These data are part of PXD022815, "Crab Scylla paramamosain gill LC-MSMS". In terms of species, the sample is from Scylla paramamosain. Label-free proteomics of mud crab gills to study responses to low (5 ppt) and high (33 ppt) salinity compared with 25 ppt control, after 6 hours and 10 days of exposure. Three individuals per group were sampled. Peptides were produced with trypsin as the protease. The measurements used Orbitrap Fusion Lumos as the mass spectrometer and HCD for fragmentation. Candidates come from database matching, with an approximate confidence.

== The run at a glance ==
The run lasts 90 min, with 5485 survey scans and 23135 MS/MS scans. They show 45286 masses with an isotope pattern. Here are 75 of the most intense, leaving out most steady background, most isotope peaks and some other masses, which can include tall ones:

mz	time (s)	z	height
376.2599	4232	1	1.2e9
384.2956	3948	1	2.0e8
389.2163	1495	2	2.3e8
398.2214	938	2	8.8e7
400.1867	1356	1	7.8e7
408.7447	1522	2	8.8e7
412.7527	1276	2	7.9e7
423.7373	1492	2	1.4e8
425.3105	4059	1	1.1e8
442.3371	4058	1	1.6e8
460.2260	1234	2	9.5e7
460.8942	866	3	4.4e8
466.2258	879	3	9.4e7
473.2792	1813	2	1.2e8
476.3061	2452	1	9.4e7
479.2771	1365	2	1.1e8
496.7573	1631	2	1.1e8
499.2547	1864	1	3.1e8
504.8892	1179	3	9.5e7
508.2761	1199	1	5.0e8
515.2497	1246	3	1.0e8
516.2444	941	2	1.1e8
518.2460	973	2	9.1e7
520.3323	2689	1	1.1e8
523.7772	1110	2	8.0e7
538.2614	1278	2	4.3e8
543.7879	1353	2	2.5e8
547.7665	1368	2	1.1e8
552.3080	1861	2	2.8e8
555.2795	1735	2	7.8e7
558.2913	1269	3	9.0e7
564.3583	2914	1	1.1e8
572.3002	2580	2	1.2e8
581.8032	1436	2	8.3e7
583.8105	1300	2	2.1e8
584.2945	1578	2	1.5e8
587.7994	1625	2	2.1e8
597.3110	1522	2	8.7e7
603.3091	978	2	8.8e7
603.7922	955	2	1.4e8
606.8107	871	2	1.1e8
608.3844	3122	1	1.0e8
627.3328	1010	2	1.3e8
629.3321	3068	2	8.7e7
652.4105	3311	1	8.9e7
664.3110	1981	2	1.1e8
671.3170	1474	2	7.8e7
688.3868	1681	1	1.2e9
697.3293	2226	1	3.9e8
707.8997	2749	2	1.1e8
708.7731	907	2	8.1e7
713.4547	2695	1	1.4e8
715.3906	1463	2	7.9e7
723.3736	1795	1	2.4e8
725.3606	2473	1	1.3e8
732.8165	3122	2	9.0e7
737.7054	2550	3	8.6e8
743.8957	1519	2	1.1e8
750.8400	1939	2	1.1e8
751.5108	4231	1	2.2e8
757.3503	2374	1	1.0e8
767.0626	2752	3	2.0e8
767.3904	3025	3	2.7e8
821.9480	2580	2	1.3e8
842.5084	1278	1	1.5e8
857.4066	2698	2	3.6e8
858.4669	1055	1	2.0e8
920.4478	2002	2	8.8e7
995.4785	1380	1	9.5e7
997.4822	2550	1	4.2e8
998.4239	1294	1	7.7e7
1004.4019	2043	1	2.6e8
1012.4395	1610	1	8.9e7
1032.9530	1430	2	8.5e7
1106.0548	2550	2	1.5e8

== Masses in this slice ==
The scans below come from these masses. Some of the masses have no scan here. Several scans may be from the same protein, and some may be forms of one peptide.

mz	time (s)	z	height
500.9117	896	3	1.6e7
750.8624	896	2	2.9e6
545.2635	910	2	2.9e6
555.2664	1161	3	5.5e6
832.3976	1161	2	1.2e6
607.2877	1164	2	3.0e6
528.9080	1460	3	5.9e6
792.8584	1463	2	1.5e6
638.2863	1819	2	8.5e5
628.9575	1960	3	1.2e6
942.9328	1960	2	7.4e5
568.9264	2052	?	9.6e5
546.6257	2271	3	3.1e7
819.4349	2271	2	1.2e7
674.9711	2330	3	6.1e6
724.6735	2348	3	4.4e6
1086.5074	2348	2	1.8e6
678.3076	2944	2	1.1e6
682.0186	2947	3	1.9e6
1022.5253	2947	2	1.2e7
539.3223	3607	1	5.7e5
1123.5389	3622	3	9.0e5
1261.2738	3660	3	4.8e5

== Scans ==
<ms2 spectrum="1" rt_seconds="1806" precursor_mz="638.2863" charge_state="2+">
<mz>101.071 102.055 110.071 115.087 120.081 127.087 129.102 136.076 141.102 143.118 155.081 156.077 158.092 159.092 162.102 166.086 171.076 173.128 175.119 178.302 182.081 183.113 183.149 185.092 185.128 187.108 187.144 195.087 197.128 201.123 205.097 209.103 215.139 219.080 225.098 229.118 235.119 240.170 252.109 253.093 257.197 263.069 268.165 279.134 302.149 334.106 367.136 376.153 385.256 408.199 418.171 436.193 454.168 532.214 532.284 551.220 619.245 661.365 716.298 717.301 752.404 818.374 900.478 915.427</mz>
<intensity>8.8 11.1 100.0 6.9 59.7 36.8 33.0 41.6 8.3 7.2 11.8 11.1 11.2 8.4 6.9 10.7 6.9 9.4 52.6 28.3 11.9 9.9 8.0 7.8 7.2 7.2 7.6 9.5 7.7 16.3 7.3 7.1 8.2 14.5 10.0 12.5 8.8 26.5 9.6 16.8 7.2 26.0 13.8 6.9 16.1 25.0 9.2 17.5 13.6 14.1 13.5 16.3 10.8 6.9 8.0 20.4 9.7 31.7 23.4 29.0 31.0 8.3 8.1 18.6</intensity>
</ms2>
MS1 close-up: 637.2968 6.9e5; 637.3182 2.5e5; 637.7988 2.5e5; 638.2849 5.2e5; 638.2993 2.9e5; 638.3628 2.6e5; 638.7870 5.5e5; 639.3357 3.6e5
Rank 1: LDM(+15.99)ALPSGGHDF
P(correct): 85%
Close rivals: none close
Matched peaks:
110.071 imm. H
120.081 imm. F
166.086 y1
201.123 a2
229.118 b2
252.109 internal GGH
334.106 internal DM(+15.99)A
367.136 internal GGHD
376.153 b3
418.171 y3
436.193 internal PSGGH
532.214 y5
551.220 internal PSGGHD
619.245 y6
716.298 y7

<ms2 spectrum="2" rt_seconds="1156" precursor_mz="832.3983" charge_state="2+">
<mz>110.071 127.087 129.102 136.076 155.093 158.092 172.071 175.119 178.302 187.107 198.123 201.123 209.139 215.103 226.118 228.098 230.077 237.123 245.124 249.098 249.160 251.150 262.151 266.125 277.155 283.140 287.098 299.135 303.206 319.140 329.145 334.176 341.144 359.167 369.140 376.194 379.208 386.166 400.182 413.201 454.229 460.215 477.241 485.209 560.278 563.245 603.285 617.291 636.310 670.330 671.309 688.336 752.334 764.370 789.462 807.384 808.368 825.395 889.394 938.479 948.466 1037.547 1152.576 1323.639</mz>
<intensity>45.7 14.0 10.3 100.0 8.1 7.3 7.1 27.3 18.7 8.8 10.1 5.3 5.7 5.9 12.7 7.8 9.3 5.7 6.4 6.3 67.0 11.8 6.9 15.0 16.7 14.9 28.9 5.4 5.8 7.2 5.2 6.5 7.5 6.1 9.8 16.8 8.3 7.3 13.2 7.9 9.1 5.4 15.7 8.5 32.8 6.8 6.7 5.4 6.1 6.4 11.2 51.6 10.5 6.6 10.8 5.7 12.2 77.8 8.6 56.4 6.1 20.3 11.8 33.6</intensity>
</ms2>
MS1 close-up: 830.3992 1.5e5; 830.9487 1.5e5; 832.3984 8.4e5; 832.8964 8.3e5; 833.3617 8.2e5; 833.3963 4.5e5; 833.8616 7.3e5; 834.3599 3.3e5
Rank 1: YLGNDVLHQM(+15.99)TNSR
P(correct): 99%
Close rivals: none close
Matched peaks:
110.071 imm. H
136.076 imm. Y
158.092 y1-NH3
175.119 y1
245.124 y2-NH3
249.160 a2
262.151 y2
277.155 b2
287.098 internal GND
329.145 internal NDV
334.176 b3
359.167 y3-NH3
376.194 y3
379.208 internal LHQ
386.166 internal GNDV
400.182 internal LGND
460.215 y4-NH3
477.241 y4
560.278 y5-CH4SO
563.245 b5
688.336 y6-CH4SO
752.334 y6
825.395 y7-CH4SO
889.394 y7
938.479 y8-CH4SO
1037.547 y9-CH4SO
1152.576 y10-CH4SO
1323.639 y12-CH4SO

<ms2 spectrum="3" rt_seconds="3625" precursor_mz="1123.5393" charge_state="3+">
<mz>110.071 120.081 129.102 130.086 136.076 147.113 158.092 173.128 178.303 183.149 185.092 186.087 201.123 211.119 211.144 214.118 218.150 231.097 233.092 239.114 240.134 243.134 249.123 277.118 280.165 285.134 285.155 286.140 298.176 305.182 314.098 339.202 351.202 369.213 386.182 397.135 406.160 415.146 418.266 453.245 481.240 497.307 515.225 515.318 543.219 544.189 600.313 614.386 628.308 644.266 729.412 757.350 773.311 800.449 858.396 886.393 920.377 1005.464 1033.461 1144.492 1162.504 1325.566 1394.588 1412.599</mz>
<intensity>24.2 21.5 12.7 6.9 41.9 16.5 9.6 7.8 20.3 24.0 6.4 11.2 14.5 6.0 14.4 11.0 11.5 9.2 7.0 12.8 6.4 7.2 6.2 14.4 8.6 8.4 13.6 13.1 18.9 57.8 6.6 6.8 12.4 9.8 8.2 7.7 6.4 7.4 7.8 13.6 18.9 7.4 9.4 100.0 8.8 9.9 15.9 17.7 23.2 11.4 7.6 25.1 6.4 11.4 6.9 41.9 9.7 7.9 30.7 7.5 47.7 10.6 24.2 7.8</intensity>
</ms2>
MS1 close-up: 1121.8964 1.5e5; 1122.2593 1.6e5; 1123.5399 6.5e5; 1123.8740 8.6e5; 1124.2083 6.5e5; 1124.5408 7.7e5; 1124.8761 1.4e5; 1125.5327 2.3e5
Rank 1: LETHFEEFEYSLVNAVDDTTEVADVPISAK
P(correct): 99%
Close rivals: none close
Matched peaks:
110.071 imm. H
120.081 imm. F
129.102 y1-H2O
130.086 y1-NH3
136.076 imm. Y
147.113 y1
158.092 internal NA-CO
183.149 internal PI-CO
186.087 internal NA
201.123 y2-NH3
211.119 internal TH-CO
211.144 internal PI
214.118 internal VN
218.150 y2
231.097 internal ET
239.114 internal TH
243.134 b2
249.123 internal FE-CO
277.118 internal FE
280.165 internal PIS-H2O
285.134 internal HF
285.155 internal VNA
286.140 internal AVD
298.176 internal PIS
305.182 y3
369.213 internal PISA
386.182 internal THF
406.160 internal FEE
418.266 y4
453.245 a4
481.240 b4
497.307 y5-H2O
515.225 internal ETHF
515.318 y5
543.219 internal HFEE
600.313 a5
614.386 y6
628.308 b5
729.412 y7
757.350 b6
800.449 y8
858.396 a7
886.393 b7
1005.464 a8
1033.461 b8
1144.492 b9-H2O
1162.504 b9
1325.566 b10
1394.588 b11-H2O
1412.599 b11

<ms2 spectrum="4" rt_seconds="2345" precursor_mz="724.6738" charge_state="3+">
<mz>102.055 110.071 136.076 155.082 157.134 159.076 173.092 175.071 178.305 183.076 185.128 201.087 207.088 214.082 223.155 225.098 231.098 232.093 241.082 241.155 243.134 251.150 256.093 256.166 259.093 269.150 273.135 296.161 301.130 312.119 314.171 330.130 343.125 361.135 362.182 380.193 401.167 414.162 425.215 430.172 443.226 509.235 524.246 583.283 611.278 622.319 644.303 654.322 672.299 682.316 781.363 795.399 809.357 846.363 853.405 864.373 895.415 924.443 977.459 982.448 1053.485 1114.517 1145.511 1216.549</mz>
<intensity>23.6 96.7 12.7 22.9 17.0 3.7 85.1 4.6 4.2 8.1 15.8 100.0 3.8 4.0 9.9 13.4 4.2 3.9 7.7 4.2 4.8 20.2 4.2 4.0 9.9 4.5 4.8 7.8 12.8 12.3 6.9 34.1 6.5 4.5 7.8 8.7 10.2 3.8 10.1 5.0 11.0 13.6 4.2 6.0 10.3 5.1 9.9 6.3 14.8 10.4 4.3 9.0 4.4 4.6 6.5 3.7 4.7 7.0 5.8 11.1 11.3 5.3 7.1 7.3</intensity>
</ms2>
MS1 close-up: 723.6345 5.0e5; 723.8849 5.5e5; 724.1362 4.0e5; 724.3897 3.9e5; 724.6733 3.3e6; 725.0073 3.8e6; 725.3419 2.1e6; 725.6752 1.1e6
Rank 1: AEEALASGSELHLEEYHSSL
P(correct): 90%
Close rivals: none close
Matched peaks:
102.055 imm. E
110.071 imm. H
136.076 imm. Y
157.134 internal AL-CO
159.076 internal AS
173.092 a2
175.071 internal SS
183.076 b2-H2O
185.128 internal AL
201.087 b2
207.088 internal HS-H2O
214.082 internal SGS-H2O
223.155 internal LH-CO
225.098 internal HS
231.098 internal EE-CO
232.093 internal SGS
241.082 internal EE-H2O
243.134 internal EL
251.150 internal LH
256.166 internal ALA
259.093 internal EE
273.135 internal YH-CO
296.161 internal EAL-H2O
301.130 internal YH
312.119 b3-H2O
314.171 internal EAL
330.130 b3
361.135 internal SGSE
362.182 internal ELH-H2O
380.193 internal ELH
401.167 b4
425.215 y4-H2O
430.172 internal EYH
443.226 y4
509.235 internal HLEE
846.363 y7-H2O
864.373 y7
977.459 y8
1114.517 y9

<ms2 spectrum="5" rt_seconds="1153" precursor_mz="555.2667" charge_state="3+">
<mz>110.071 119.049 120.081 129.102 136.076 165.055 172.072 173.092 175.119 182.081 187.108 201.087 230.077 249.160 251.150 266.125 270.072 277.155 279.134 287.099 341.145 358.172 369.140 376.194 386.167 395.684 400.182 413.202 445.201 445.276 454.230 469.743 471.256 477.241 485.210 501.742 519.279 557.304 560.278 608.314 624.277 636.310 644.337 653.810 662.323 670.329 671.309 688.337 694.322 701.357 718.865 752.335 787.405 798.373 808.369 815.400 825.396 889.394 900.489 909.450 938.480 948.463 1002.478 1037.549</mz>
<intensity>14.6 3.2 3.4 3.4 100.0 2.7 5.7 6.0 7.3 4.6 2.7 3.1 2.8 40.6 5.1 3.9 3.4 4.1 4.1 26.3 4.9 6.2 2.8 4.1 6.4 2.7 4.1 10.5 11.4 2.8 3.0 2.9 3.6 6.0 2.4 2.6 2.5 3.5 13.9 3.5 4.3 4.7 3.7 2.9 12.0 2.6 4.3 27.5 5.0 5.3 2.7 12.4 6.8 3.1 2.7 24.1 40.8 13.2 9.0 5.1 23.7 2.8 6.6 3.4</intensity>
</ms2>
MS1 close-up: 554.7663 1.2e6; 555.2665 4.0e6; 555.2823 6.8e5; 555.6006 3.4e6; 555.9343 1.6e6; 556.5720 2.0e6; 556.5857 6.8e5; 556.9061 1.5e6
Same neutral mass as scan 2, in a different charge state and at about the same time. Shared peaks include that scan's b2, y1, y3, y4, y6 and y7.
Rank 1: YLGNDVLHQM(+15.99)TNSR
P(correct): 99%
Close rivals: none close
Matched peaks:
110.071 imm. H
136.076 imm. Y
172.072 internal GN
175.119 y1
230.077 internal ND
249.160 a2
251.150 internal LH
266.125 internal HQ
277.155 b2
287.099 internal GND
376.194 y3
386.167 internal GNDV
400.182 internal LGND
413.202 y7-CH4SO++
445.201 y7++
469.743 y8-CH4SO++
477.241 y4
501.742 y8++
560.278 y5-CH4SO
624.277 y5
662.323 y12-CH4SO++
688.337 y6-CH4SO
694.322 y12++
752.335 y6
825.396 y7-CH4SO
889.394 y7
938.480 y8-CH4SO
1002.478 y8
1037.549 y9-CH4SO

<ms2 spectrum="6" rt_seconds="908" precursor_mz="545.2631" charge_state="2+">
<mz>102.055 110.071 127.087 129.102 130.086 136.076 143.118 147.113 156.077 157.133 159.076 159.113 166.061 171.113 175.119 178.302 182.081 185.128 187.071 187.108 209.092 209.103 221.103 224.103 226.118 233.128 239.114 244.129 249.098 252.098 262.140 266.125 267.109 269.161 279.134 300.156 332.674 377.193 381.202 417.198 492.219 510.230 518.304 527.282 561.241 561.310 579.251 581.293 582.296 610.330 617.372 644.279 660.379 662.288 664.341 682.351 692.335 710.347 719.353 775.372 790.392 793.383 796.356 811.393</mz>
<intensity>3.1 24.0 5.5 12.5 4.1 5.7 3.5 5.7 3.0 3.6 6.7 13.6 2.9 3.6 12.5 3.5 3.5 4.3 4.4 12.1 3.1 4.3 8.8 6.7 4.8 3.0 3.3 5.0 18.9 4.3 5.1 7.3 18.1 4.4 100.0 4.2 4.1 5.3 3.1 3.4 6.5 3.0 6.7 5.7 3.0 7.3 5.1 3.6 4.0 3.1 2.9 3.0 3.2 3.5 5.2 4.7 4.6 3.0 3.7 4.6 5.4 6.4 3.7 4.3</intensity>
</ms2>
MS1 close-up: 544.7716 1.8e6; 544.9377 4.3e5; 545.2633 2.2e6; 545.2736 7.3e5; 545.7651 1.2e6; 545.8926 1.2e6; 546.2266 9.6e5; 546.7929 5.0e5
Rank 1: EHKDSLTPY
P(correct): 99%
Close rivals: none close
Matched peaks:
102.055 a1
110.071 imm. H
136.076 imm. Y
182.081 y1
239.114 a2
244.129 internal KD
249.098 b2-H2O
267.109 b2
279.134 y2
377.193 b3-H2O
417.198 internal DSLT
492.219 b4-H2O
510.230 b4
579.251 b5-H2O
682.351 a6
692.335 b6-H2O
710.347 b6
793.383 b7-H2O
811.393 b7

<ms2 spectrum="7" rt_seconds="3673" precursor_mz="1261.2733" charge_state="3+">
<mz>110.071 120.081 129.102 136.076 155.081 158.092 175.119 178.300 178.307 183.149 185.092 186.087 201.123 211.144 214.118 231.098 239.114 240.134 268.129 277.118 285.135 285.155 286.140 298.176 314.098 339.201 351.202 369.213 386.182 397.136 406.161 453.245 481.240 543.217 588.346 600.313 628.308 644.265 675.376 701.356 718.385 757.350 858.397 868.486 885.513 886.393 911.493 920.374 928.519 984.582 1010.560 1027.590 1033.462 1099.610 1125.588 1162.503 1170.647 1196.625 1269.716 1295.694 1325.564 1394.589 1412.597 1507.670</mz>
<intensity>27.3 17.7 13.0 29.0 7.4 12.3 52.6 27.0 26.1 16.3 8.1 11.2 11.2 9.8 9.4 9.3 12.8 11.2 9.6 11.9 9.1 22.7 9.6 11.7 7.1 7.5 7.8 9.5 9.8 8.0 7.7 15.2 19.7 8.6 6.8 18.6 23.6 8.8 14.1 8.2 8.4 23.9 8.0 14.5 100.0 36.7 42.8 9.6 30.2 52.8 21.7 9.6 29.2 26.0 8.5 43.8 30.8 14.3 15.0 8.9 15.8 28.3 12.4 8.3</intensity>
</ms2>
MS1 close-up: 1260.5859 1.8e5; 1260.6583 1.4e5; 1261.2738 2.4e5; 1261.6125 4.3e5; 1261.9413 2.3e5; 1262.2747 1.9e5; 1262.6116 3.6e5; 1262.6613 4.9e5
Rank 1: no confident match

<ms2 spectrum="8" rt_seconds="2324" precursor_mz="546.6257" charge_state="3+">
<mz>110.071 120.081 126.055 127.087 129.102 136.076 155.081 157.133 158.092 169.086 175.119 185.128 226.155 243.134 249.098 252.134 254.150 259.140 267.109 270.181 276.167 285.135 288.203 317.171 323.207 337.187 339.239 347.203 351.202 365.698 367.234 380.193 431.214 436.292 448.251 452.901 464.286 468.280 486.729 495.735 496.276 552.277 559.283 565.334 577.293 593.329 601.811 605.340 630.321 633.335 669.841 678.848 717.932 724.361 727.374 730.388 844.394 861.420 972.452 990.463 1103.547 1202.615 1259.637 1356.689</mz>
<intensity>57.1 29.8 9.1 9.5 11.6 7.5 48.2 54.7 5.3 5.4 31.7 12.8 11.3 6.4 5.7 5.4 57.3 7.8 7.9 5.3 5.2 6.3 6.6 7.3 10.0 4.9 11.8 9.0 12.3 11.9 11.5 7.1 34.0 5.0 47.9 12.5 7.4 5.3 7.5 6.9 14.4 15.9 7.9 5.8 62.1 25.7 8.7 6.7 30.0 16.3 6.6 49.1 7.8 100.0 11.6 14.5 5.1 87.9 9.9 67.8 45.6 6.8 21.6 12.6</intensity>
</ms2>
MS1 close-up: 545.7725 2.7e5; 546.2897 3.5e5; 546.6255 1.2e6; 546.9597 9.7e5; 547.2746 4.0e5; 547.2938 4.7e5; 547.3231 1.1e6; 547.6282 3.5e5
Rank 1: ALPPGVLEHFETATR
P(correct): 99%
Close rivals: none close
Matched peaks:
110.071 imm. H
120.081 imm. F
127.087 internal PG-CO
155.081 internal PG
157.133 a2
158.092 y1-NH3
175.119 y1
185.128 b2
243.134 internal LE
249.098 internal EH-H2O
252.134 internal PPG
254.150 internal PGV
259.140 y2-NH3
267.109 internal EH
270.181 internal GVL
276.167 y2
285.135 internal HF
347.203 y3
351.202 internal PPGV
367.234 internal PGVL
380.193 internal LEH
431.214 y7++
448.251 y4
452.901 y12+++
464.286 internal PPGVL
486.729 y8-H2O++
495.735 y8++
496.276 internal PGVLE
552.277 y9++
559.283 y5-H2O
577.293 y5
593.329 internal PPGVLE
601.811 y10++
630.321 y11++
633.335 internal PGVLEH
669.841 y12-H2O++
678.848 y12++
724.361 y6
727.374 y13++
844.394 y7-NH3
861.420 y7
972.452 y8-H2O
990.463 y8
1103.547 y9
1202.615 y10
1259.637 y11
1356.689 y12

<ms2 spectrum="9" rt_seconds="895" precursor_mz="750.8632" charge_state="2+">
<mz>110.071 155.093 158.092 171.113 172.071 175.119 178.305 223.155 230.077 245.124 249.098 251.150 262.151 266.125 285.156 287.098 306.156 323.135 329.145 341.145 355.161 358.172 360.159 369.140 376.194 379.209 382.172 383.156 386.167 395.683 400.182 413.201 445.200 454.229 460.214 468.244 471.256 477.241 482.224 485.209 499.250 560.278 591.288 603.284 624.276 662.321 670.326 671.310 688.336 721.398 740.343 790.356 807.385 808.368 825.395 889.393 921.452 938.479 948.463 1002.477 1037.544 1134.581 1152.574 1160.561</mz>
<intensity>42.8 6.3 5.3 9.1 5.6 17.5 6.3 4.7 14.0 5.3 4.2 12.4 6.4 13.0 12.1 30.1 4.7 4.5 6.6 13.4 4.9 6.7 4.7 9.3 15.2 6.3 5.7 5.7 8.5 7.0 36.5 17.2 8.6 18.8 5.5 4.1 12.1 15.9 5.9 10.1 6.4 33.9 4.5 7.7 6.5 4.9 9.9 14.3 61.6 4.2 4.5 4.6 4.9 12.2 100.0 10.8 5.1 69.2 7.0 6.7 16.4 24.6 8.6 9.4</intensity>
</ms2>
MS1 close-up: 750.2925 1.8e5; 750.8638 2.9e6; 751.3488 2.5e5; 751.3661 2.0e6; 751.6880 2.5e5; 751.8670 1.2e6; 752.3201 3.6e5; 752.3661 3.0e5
Against scan 5, this peptide measures about 163.07 Da lighter. Recurring here: scan 5's y1, y3, y4, y5, y7, y7++ and y8.
Rank 1: LGNDVLHQM(+15.99)TNSR
P(correct): 99%
Close rivals: none close
Matched peaks:
110.071 imm. H
158.092 y1-NH3
171.113 b2
175.119 y1
245.124 y2-NH3
262.151 y2
285.156 b3
287.098 internal GND
329.145 internal NDV
376.194 y3
379.209 internal LHQ
382.172 b4-H2O
383.156 b4-NH3
386.167 internal GNDV
400.182 b4
413.201 y7-CH4SO++
445.200 y7++
460.214 y4-NH3
471.256 a5
477.241 y4
482.224 b5-NH3
499.250 b5
560.278 y5-CH4SO
624.276 y5
688.336 y6-CH4SO
825.395 y7-CH4SO
889.393 y7
938.479 y8-CH4SO
1002.477 y8
1037.544 y9-CH4SO
1152.574 y10-CH4SO

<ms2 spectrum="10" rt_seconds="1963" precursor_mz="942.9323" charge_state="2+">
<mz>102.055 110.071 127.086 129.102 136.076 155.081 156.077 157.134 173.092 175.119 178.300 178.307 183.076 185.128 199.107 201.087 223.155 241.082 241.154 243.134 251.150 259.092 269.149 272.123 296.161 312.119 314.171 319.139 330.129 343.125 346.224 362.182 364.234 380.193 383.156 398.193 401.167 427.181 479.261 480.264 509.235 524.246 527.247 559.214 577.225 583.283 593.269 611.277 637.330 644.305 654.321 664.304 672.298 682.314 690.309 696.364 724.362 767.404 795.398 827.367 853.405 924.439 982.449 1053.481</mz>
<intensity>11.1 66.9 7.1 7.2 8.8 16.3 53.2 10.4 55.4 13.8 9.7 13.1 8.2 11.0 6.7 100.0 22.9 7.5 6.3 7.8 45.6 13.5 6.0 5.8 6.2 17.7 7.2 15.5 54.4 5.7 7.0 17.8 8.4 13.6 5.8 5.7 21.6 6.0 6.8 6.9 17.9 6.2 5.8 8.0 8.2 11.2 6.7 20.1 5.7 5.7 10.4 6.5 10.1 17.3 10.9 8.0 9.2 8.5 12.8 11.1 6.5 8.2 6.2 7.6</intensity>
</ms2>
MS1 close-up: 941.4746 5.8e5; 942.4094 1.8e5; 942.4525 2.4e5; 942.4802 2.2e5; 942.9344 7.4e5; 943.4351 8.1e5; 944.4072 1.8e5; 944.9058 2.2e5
Compared with scan 4, the neutral mass is about 287.15 Da lighter. Shared peaks include scan 4's b2, b3 and b4. Shifted by that mass: that scan's y4 to 156.077 (y1 here), y7 to 577.225 (y4 here), y8 to 690.309 (y5 here), y9 to 827.367 (y6 here).
Rank 1: AEEALASGSELHLEEYH
P(correct): 99%
Close rivals: none close
Matched peaks:
102.055 imm. E
110.071 imm. H
136.076 imm. Y
156.077 y1
157.134 internal AL-CO
173.092 a2
183.076 b2-H2O
185.128 internal AL
201.087 b2
223.155 internal LH-CO
241.082 internal EE-H2O
243.134 internal EL
251.150 internal LH
259.092 internal EE
296.161 internal EAL-H2O
312.119 b3-H2O
314.171 internal EAL
319.139 y2
330.129 b3
362.182 internal ELH-H2O
364.234 internal LHL
380.193 internal ELH
383.156 b4-H2O
401.167 b4
509.235 internal HLEE
559.214 y4-H2O
577.225 y4
672.298 y5-H2O
690.309 y5
827.367 y6

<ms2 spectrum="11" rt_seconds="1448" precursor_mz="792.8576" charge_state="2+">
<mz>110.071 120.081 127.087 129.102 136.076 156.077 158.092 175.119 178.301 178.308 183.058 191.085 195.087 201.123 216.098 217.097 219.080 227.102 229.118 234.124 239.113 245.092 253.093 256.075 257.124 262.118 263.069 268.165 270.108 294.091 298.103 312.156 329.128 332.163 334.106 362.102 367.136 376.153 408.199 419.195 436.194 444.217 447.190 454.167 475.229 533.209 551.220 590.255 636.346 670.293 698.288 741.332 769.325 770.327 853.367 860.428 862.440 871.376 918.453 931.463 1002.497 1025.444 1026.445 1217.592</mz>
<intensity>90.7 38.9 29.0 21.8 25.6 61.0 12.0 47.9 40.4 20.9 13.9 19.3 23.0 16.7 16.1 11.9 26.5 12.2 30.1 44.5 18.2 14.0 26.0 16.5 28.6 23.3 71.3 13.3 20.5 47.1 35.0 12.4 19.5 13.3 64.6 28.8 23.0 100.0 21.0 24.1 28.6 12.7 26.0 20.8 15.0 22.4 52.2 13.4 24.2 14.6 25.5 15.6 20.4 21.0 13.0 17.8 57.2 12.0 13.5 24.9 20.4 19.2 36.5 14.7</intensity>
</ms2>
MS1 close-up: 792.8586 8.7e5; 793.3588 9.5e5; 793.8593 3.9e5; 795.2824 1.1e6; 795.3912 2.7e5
Against scan 1, this peptide measures about 309.14 Da heavier. Shared peaks include that scan's b2 and b3. Shifted by that mass: scan 1's y1 to 475.229 (y4 here), y7 to 1025.444 (y10 here).
Rank 1: LDM(+15.99)ALPSGGHDFATH
P(correct): 99%
Close rivals: none close
Matched peaks:
110.071 imm. H
120.081 imm. F
156.077 y1
201.123 a2
229.118 b2
239.113 y2-H2O
257.124 y2
312.156 b3-CH4SO
332.163 internal M(+15.99)AL
334.106 internal DM(+15.99)A
367.136 internal GGHD
376.153 b3
419.195 a4
436.194 internal PSGGH
447.190 b4
475.229 y4
551.220 internal PSGGHD
590.255 y5
931.463 b10-CH4SO
1025.444 y10

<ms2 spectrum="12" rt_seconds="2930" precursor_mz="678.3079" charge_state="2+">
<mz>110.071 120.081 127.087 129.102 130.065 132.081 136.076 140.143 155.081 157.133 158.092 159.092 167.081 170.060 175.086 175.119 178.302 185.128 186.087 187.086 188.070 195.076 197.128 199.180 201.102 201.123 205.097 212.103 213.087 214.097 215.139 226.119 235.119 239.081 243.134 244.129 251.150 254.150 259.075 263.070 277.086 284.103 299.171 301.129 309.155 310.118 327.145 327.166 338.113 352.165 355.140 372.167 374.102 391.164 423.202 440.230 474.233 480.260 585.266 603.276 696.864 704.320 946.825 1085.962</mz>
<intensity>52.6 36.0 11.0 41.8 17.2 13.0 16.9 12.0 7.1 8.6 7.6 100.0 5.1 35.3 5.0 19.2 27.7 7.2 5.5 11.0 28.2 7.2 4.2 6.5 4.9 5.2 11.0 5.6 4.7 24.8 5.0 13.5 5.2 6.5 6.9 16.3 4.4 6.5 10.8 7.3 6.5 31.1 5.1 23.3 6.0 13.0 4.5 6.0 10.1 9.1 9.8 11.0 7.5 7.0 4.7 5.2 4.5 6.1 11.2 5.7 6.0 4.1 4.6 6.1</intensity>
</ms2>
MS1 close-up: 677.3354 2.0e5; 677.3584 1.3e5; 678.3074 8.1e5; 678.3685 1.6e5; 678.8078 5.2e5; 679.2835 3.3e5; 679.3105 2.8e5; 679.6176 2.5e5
Rank 1: WNAIEM(+15.99)DKFW
P(correct): 99%
Close rivals: none close
Matched peaks:
120.081 imm. F
159.092 imm. W
187.086 y1-H2O
205.097 y1
284.103 b2-NH3
299.171 internal NAI
301.129 b2
352.165 y2
355.140 b3-NH3
372.167 b3
391.164 internal M(+15.99)DK
480.260 y3
585.266 y9++

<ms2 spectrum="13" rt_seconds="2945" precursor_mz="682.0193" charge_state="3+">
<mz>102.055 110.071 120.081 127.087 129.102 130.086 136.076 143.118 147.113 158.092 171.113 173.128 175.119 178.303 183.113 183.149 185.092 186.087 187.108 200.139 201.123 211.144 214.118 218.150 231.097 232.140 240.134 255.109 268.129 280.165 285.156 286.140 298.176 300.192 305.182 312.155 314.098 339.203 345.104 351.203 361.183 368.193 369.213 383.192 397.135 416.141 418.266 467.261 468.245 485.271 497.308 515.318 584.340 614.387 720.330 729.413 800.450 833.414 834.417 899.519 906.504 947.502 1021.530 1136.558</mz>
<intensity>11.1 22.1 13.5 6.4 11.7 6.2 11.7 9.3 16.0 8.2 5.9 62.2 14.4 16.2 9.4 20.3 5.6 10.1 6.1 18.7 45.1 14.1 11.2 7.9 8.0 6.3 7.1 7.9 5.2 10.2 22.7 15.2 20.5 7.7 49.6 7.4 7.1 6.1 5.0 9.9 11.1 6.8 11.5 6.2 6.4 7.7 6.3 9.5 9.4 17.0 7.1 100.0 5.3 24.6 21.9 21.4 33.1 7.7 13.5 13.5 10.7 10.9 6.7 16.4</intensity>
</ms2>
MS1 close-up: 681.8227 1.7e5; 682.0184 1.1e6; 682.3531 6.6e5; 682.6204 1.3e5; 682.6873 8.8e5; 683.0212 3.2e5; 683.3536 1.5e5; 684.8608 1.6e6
Compared with scan 3, this peptide measures about 1324.56 Da lighter. Shared peaks include scan 3's y1, y2, y3, y4, y5, y6, y7 and y8.
Rank 1: SLVNAVDDTTEVADVPISAK
P(correct): 99%
Close rivals: none close
Matched peaks:
102.055 imm. E
129.102 y1-H2O
130.086 y1-NH3
143.118 internal AV-CO
147.113 y1
158.092 internal NA-CO
171.113 internal AV
173.128 a2
183.113 b2-H2O
183.149 internal PI-CO
186.087 internal NA
200.139 y2-H2O
201.123 b2
211.144 internal PI
214.118 internal VN
218.150 y2
231.097 internal TE
280.165 internal PIS-H2O
285.156 internal VNA
286.140 internal AVD
298.176 internal PIS
300.192 b3
305.182 y3
312.155 internal DVP
369.213 internal PISA
383.192 internal ADVP
418.266 y4
467.261 b5-H2O
468.245 b5-NH3
485.271 b5
497.308 y5-H2O
515.318 y5
584.340 b6
614.387 y6
729.413 y7
800.450 y8
899.519 y9

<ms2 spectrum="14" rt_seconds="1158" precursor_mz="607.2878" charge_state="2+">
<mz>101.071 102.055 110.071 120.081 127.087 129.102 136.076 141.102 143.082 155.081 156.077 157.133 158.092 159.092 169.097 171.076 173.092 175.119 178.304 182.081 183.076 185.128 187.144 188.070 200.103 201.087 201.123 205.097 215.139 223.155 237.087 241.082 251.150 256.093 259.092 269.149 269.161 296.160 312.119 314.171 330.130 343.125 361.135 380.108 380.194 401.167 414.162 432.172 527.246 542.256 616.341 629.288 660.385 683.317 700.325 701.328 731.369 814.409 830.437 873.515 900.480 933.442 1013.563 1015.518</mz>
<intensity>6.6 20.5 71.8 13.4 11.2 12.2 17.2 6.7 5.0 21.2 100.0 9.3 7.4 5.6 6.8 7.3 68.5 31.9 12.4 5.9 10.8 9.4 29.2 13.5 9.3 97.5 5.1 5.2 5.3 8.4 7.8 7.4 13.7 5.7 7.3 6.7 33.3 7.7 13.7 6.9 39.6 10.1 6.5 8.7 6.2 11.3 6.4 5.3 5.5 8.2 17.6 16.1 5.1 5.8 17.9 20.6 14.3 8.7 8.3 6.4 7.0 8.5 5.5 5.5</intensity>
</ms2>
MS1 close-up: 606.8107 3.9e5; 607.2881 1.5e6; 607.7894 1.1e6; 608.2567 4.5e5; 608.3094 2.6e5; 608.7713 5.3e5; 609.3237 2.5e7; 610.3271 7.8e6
Against scan 10, this peptide measures about 671.29 Da lighter. Shared peaks include scan 10's b2, b3, b4 and y1.
Rank 1: AEEALASGSELH
P(correct): 99%
Close rivals: none close
Matched peaks:
102.055 imm. E
110.071 imm. H
156.077 y1
157.133 internal AL-CO
173.092 a2
183.076 b2-H2O
185.128 internal AL
201.087 b2
241.082 internal EE-H2O
251.150 y2-H2O
259.092 internal EE
269.161 y2
296.160 internal EAL-H2O
312.119 b3-H2O
314.171 internal EAL
330.130 b3
361.135 internal SGSE
380.194 y3-H2O
401.167 b4
542.256 y5
629.288 y6
700.325 y7

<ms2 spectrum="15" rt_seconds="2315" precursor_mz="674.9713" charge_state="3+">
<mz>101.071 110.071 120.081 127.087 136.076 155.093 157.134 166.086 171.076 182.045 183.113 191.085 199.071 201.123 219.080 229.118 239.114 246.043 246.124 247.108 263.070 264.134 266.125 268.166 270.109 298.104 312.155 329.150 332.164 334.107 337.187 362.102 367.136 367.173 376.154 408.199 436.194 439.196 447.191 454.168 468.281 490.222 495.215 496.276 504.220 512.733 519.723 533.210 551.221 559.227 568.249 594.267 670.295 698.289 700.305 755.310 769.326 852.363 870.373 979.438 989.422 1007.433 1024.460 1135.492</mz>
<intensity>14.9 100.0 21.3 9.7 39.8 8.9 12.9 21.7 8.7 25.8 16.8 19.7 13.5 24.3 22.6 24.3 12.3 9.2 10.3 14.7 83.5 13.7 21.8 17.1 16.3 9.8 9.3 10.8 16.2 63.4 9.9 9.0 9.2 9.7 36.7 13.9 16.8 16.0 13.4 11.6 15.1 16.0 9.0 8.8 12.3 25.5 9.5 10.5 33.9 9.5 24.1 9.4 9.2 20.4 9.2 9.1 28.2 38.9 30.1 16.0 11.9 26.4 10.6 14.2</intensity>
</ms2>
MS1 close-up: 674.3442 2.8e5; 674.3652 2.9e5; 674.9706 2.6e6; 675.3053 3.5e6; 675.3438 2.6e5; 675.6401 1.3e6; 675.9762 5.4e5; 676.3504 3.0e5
Against scan 11, this peptide measures about 438.19 Da heavier. The peaks in common include that scan's b2, b3 and b4. Moved by the same mass: that scan's y1 to 594.267 (y4 here).
Rank 1: LDM(+15.99)ALPSGGHDFATHQYF
P(correct): 75%
Close rivals: none close
Matched peaks:
101.071 imm. Q
110.071 imm. H
120.081 imm. F
136.076 imm. Y
166.086 y1
201.123 a2
229.118 b2
312.155 b3-CH4SO
329.150 y2
332.164 internal M(+15.99)AL
334.107 internal DM(+15.99)A
367.136 internal GGHD
367.173 internal THQ
376.154 b3
436.194 internal PSGGH
439.196 y3-H2O
447.191 b4
496.276 b5-CH4SO
551.221 internal PSGGHD
594.267 y4

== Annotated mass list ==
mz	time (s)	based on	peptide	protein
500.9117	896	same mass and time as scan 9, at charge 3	LGNDVLHQM(+15.99)TNSR	Fibrinogen C-terminal domain-containing protein (A0AAW0T5P5)
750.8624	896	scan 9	LGNDVLHQM(+15.99)TNSR	Fibrinogen C-terminal domain-containing protein (A0AAW0T5P5)
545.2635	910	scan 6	EHKDSLTPY	Hemocyanin subunit 1 (A0A0U1ZVT9)
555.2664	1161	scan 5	YLGNDVLHQM(+15.99)TNSR	Fibrinogen C-terminal domain-containing protein (A0AAW0T5P5)
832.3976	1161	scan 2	YLGNDVLHQM(+15.99)TNSR	Fibrinogen C-terminal domain-containing protein (A0AAW0T5P5)
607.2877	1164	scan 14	AEEALASGSELH	Hemocyanin subunit 1 (A0A0U1ZVT9)
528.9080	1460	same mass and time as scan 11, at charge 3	LDM(+15.99)ALPSGGHDFATH	Fibrinogen C-terminal domain-containing protein (A0AAW0T5P5)
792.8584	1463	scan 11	LDM(+15.99)ALPSGGHDFATH	Fibrinogen C-terminal domain-containing protein (A0AAW0T5P5)
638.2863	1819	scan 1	LDM(+15.99)ALPSGGHDF	Fibrinogen C-terminal domain-containing protein (A0AAW0T5P5)
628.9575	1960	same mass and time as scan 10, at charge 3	AEEALASGSELHLEEYH	Hemocyanin subunit 1 (A0A0U1ZVT9)
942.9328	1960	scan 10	AEEALASGSELHLEEYH	Hemocyanin subunit 1 (A0A0U1ZVT9)
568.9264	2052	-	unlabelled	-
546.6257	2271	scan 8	ALPPGVLEHFETATR	Hemocyanin subunit 1 (A0A0U1ZVT9)
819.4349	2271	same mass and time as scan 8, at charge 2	ALPPGVLEHFETATR	Hemocyanin subunit 1 (A0A0U1ZVT9)
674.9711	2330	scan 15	LDM(+15.99)ALPSGGHDFATHQYF (uncertain)	Fibrinogen C-terminal domain-containing protein (A0AAW0T5P5), if the peptide is right
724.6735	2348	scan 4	AEEALASGSELHLEEYHSSL	Hemocyanin subunit 1 (A0A0U1ZVT9)
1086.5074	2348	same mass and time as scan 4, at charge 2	AEEALASGSELHLEEYHSSL	Hemocyanin subunit 1 (A0A0U1ZVT9)
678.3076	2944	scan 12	WNAIEM(+15.99)DKFW	Hemocyanin subunit 1 (A0A0U1ZVT9)
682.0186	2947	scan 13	SLVNAVDDTTEVADVPISAK	Hemocyanin subunit 1 (A0A0U1ZVT9)
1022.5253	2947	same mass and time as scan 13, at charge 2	SLVNAVDDTTEVADVPISAK	Hemocyanin subunit 1 (A0A0U1ZVT9)
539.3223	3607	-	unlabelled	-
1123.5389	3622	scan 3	LETHFEEFEYSLVNAVDDTTEVADVPISAK	Hemocyanin subunit 1 (A0A0U1ZVT9)
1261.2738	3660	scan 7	unlabelled	-

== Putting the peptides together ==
- Scans 1, 2, 5, 9 and 11: 4 peptides of Fibrinogen C-terminal domain-containing protein (O3P69_015306, A0AAW0T5P5). These scans cover residues 222-235 and 241-255 of its 377 residues. Scan 15 may belong here too.
- Scans 3, 4, 6, 8, 10, 12, 13 and 14: 8 peptides of Hemocyanin subunit 1 (A0A0U1ZVT9). These scans cover residues 385-399, 416-424, 445-474, 523-532 and 566-585 of its 676 residues.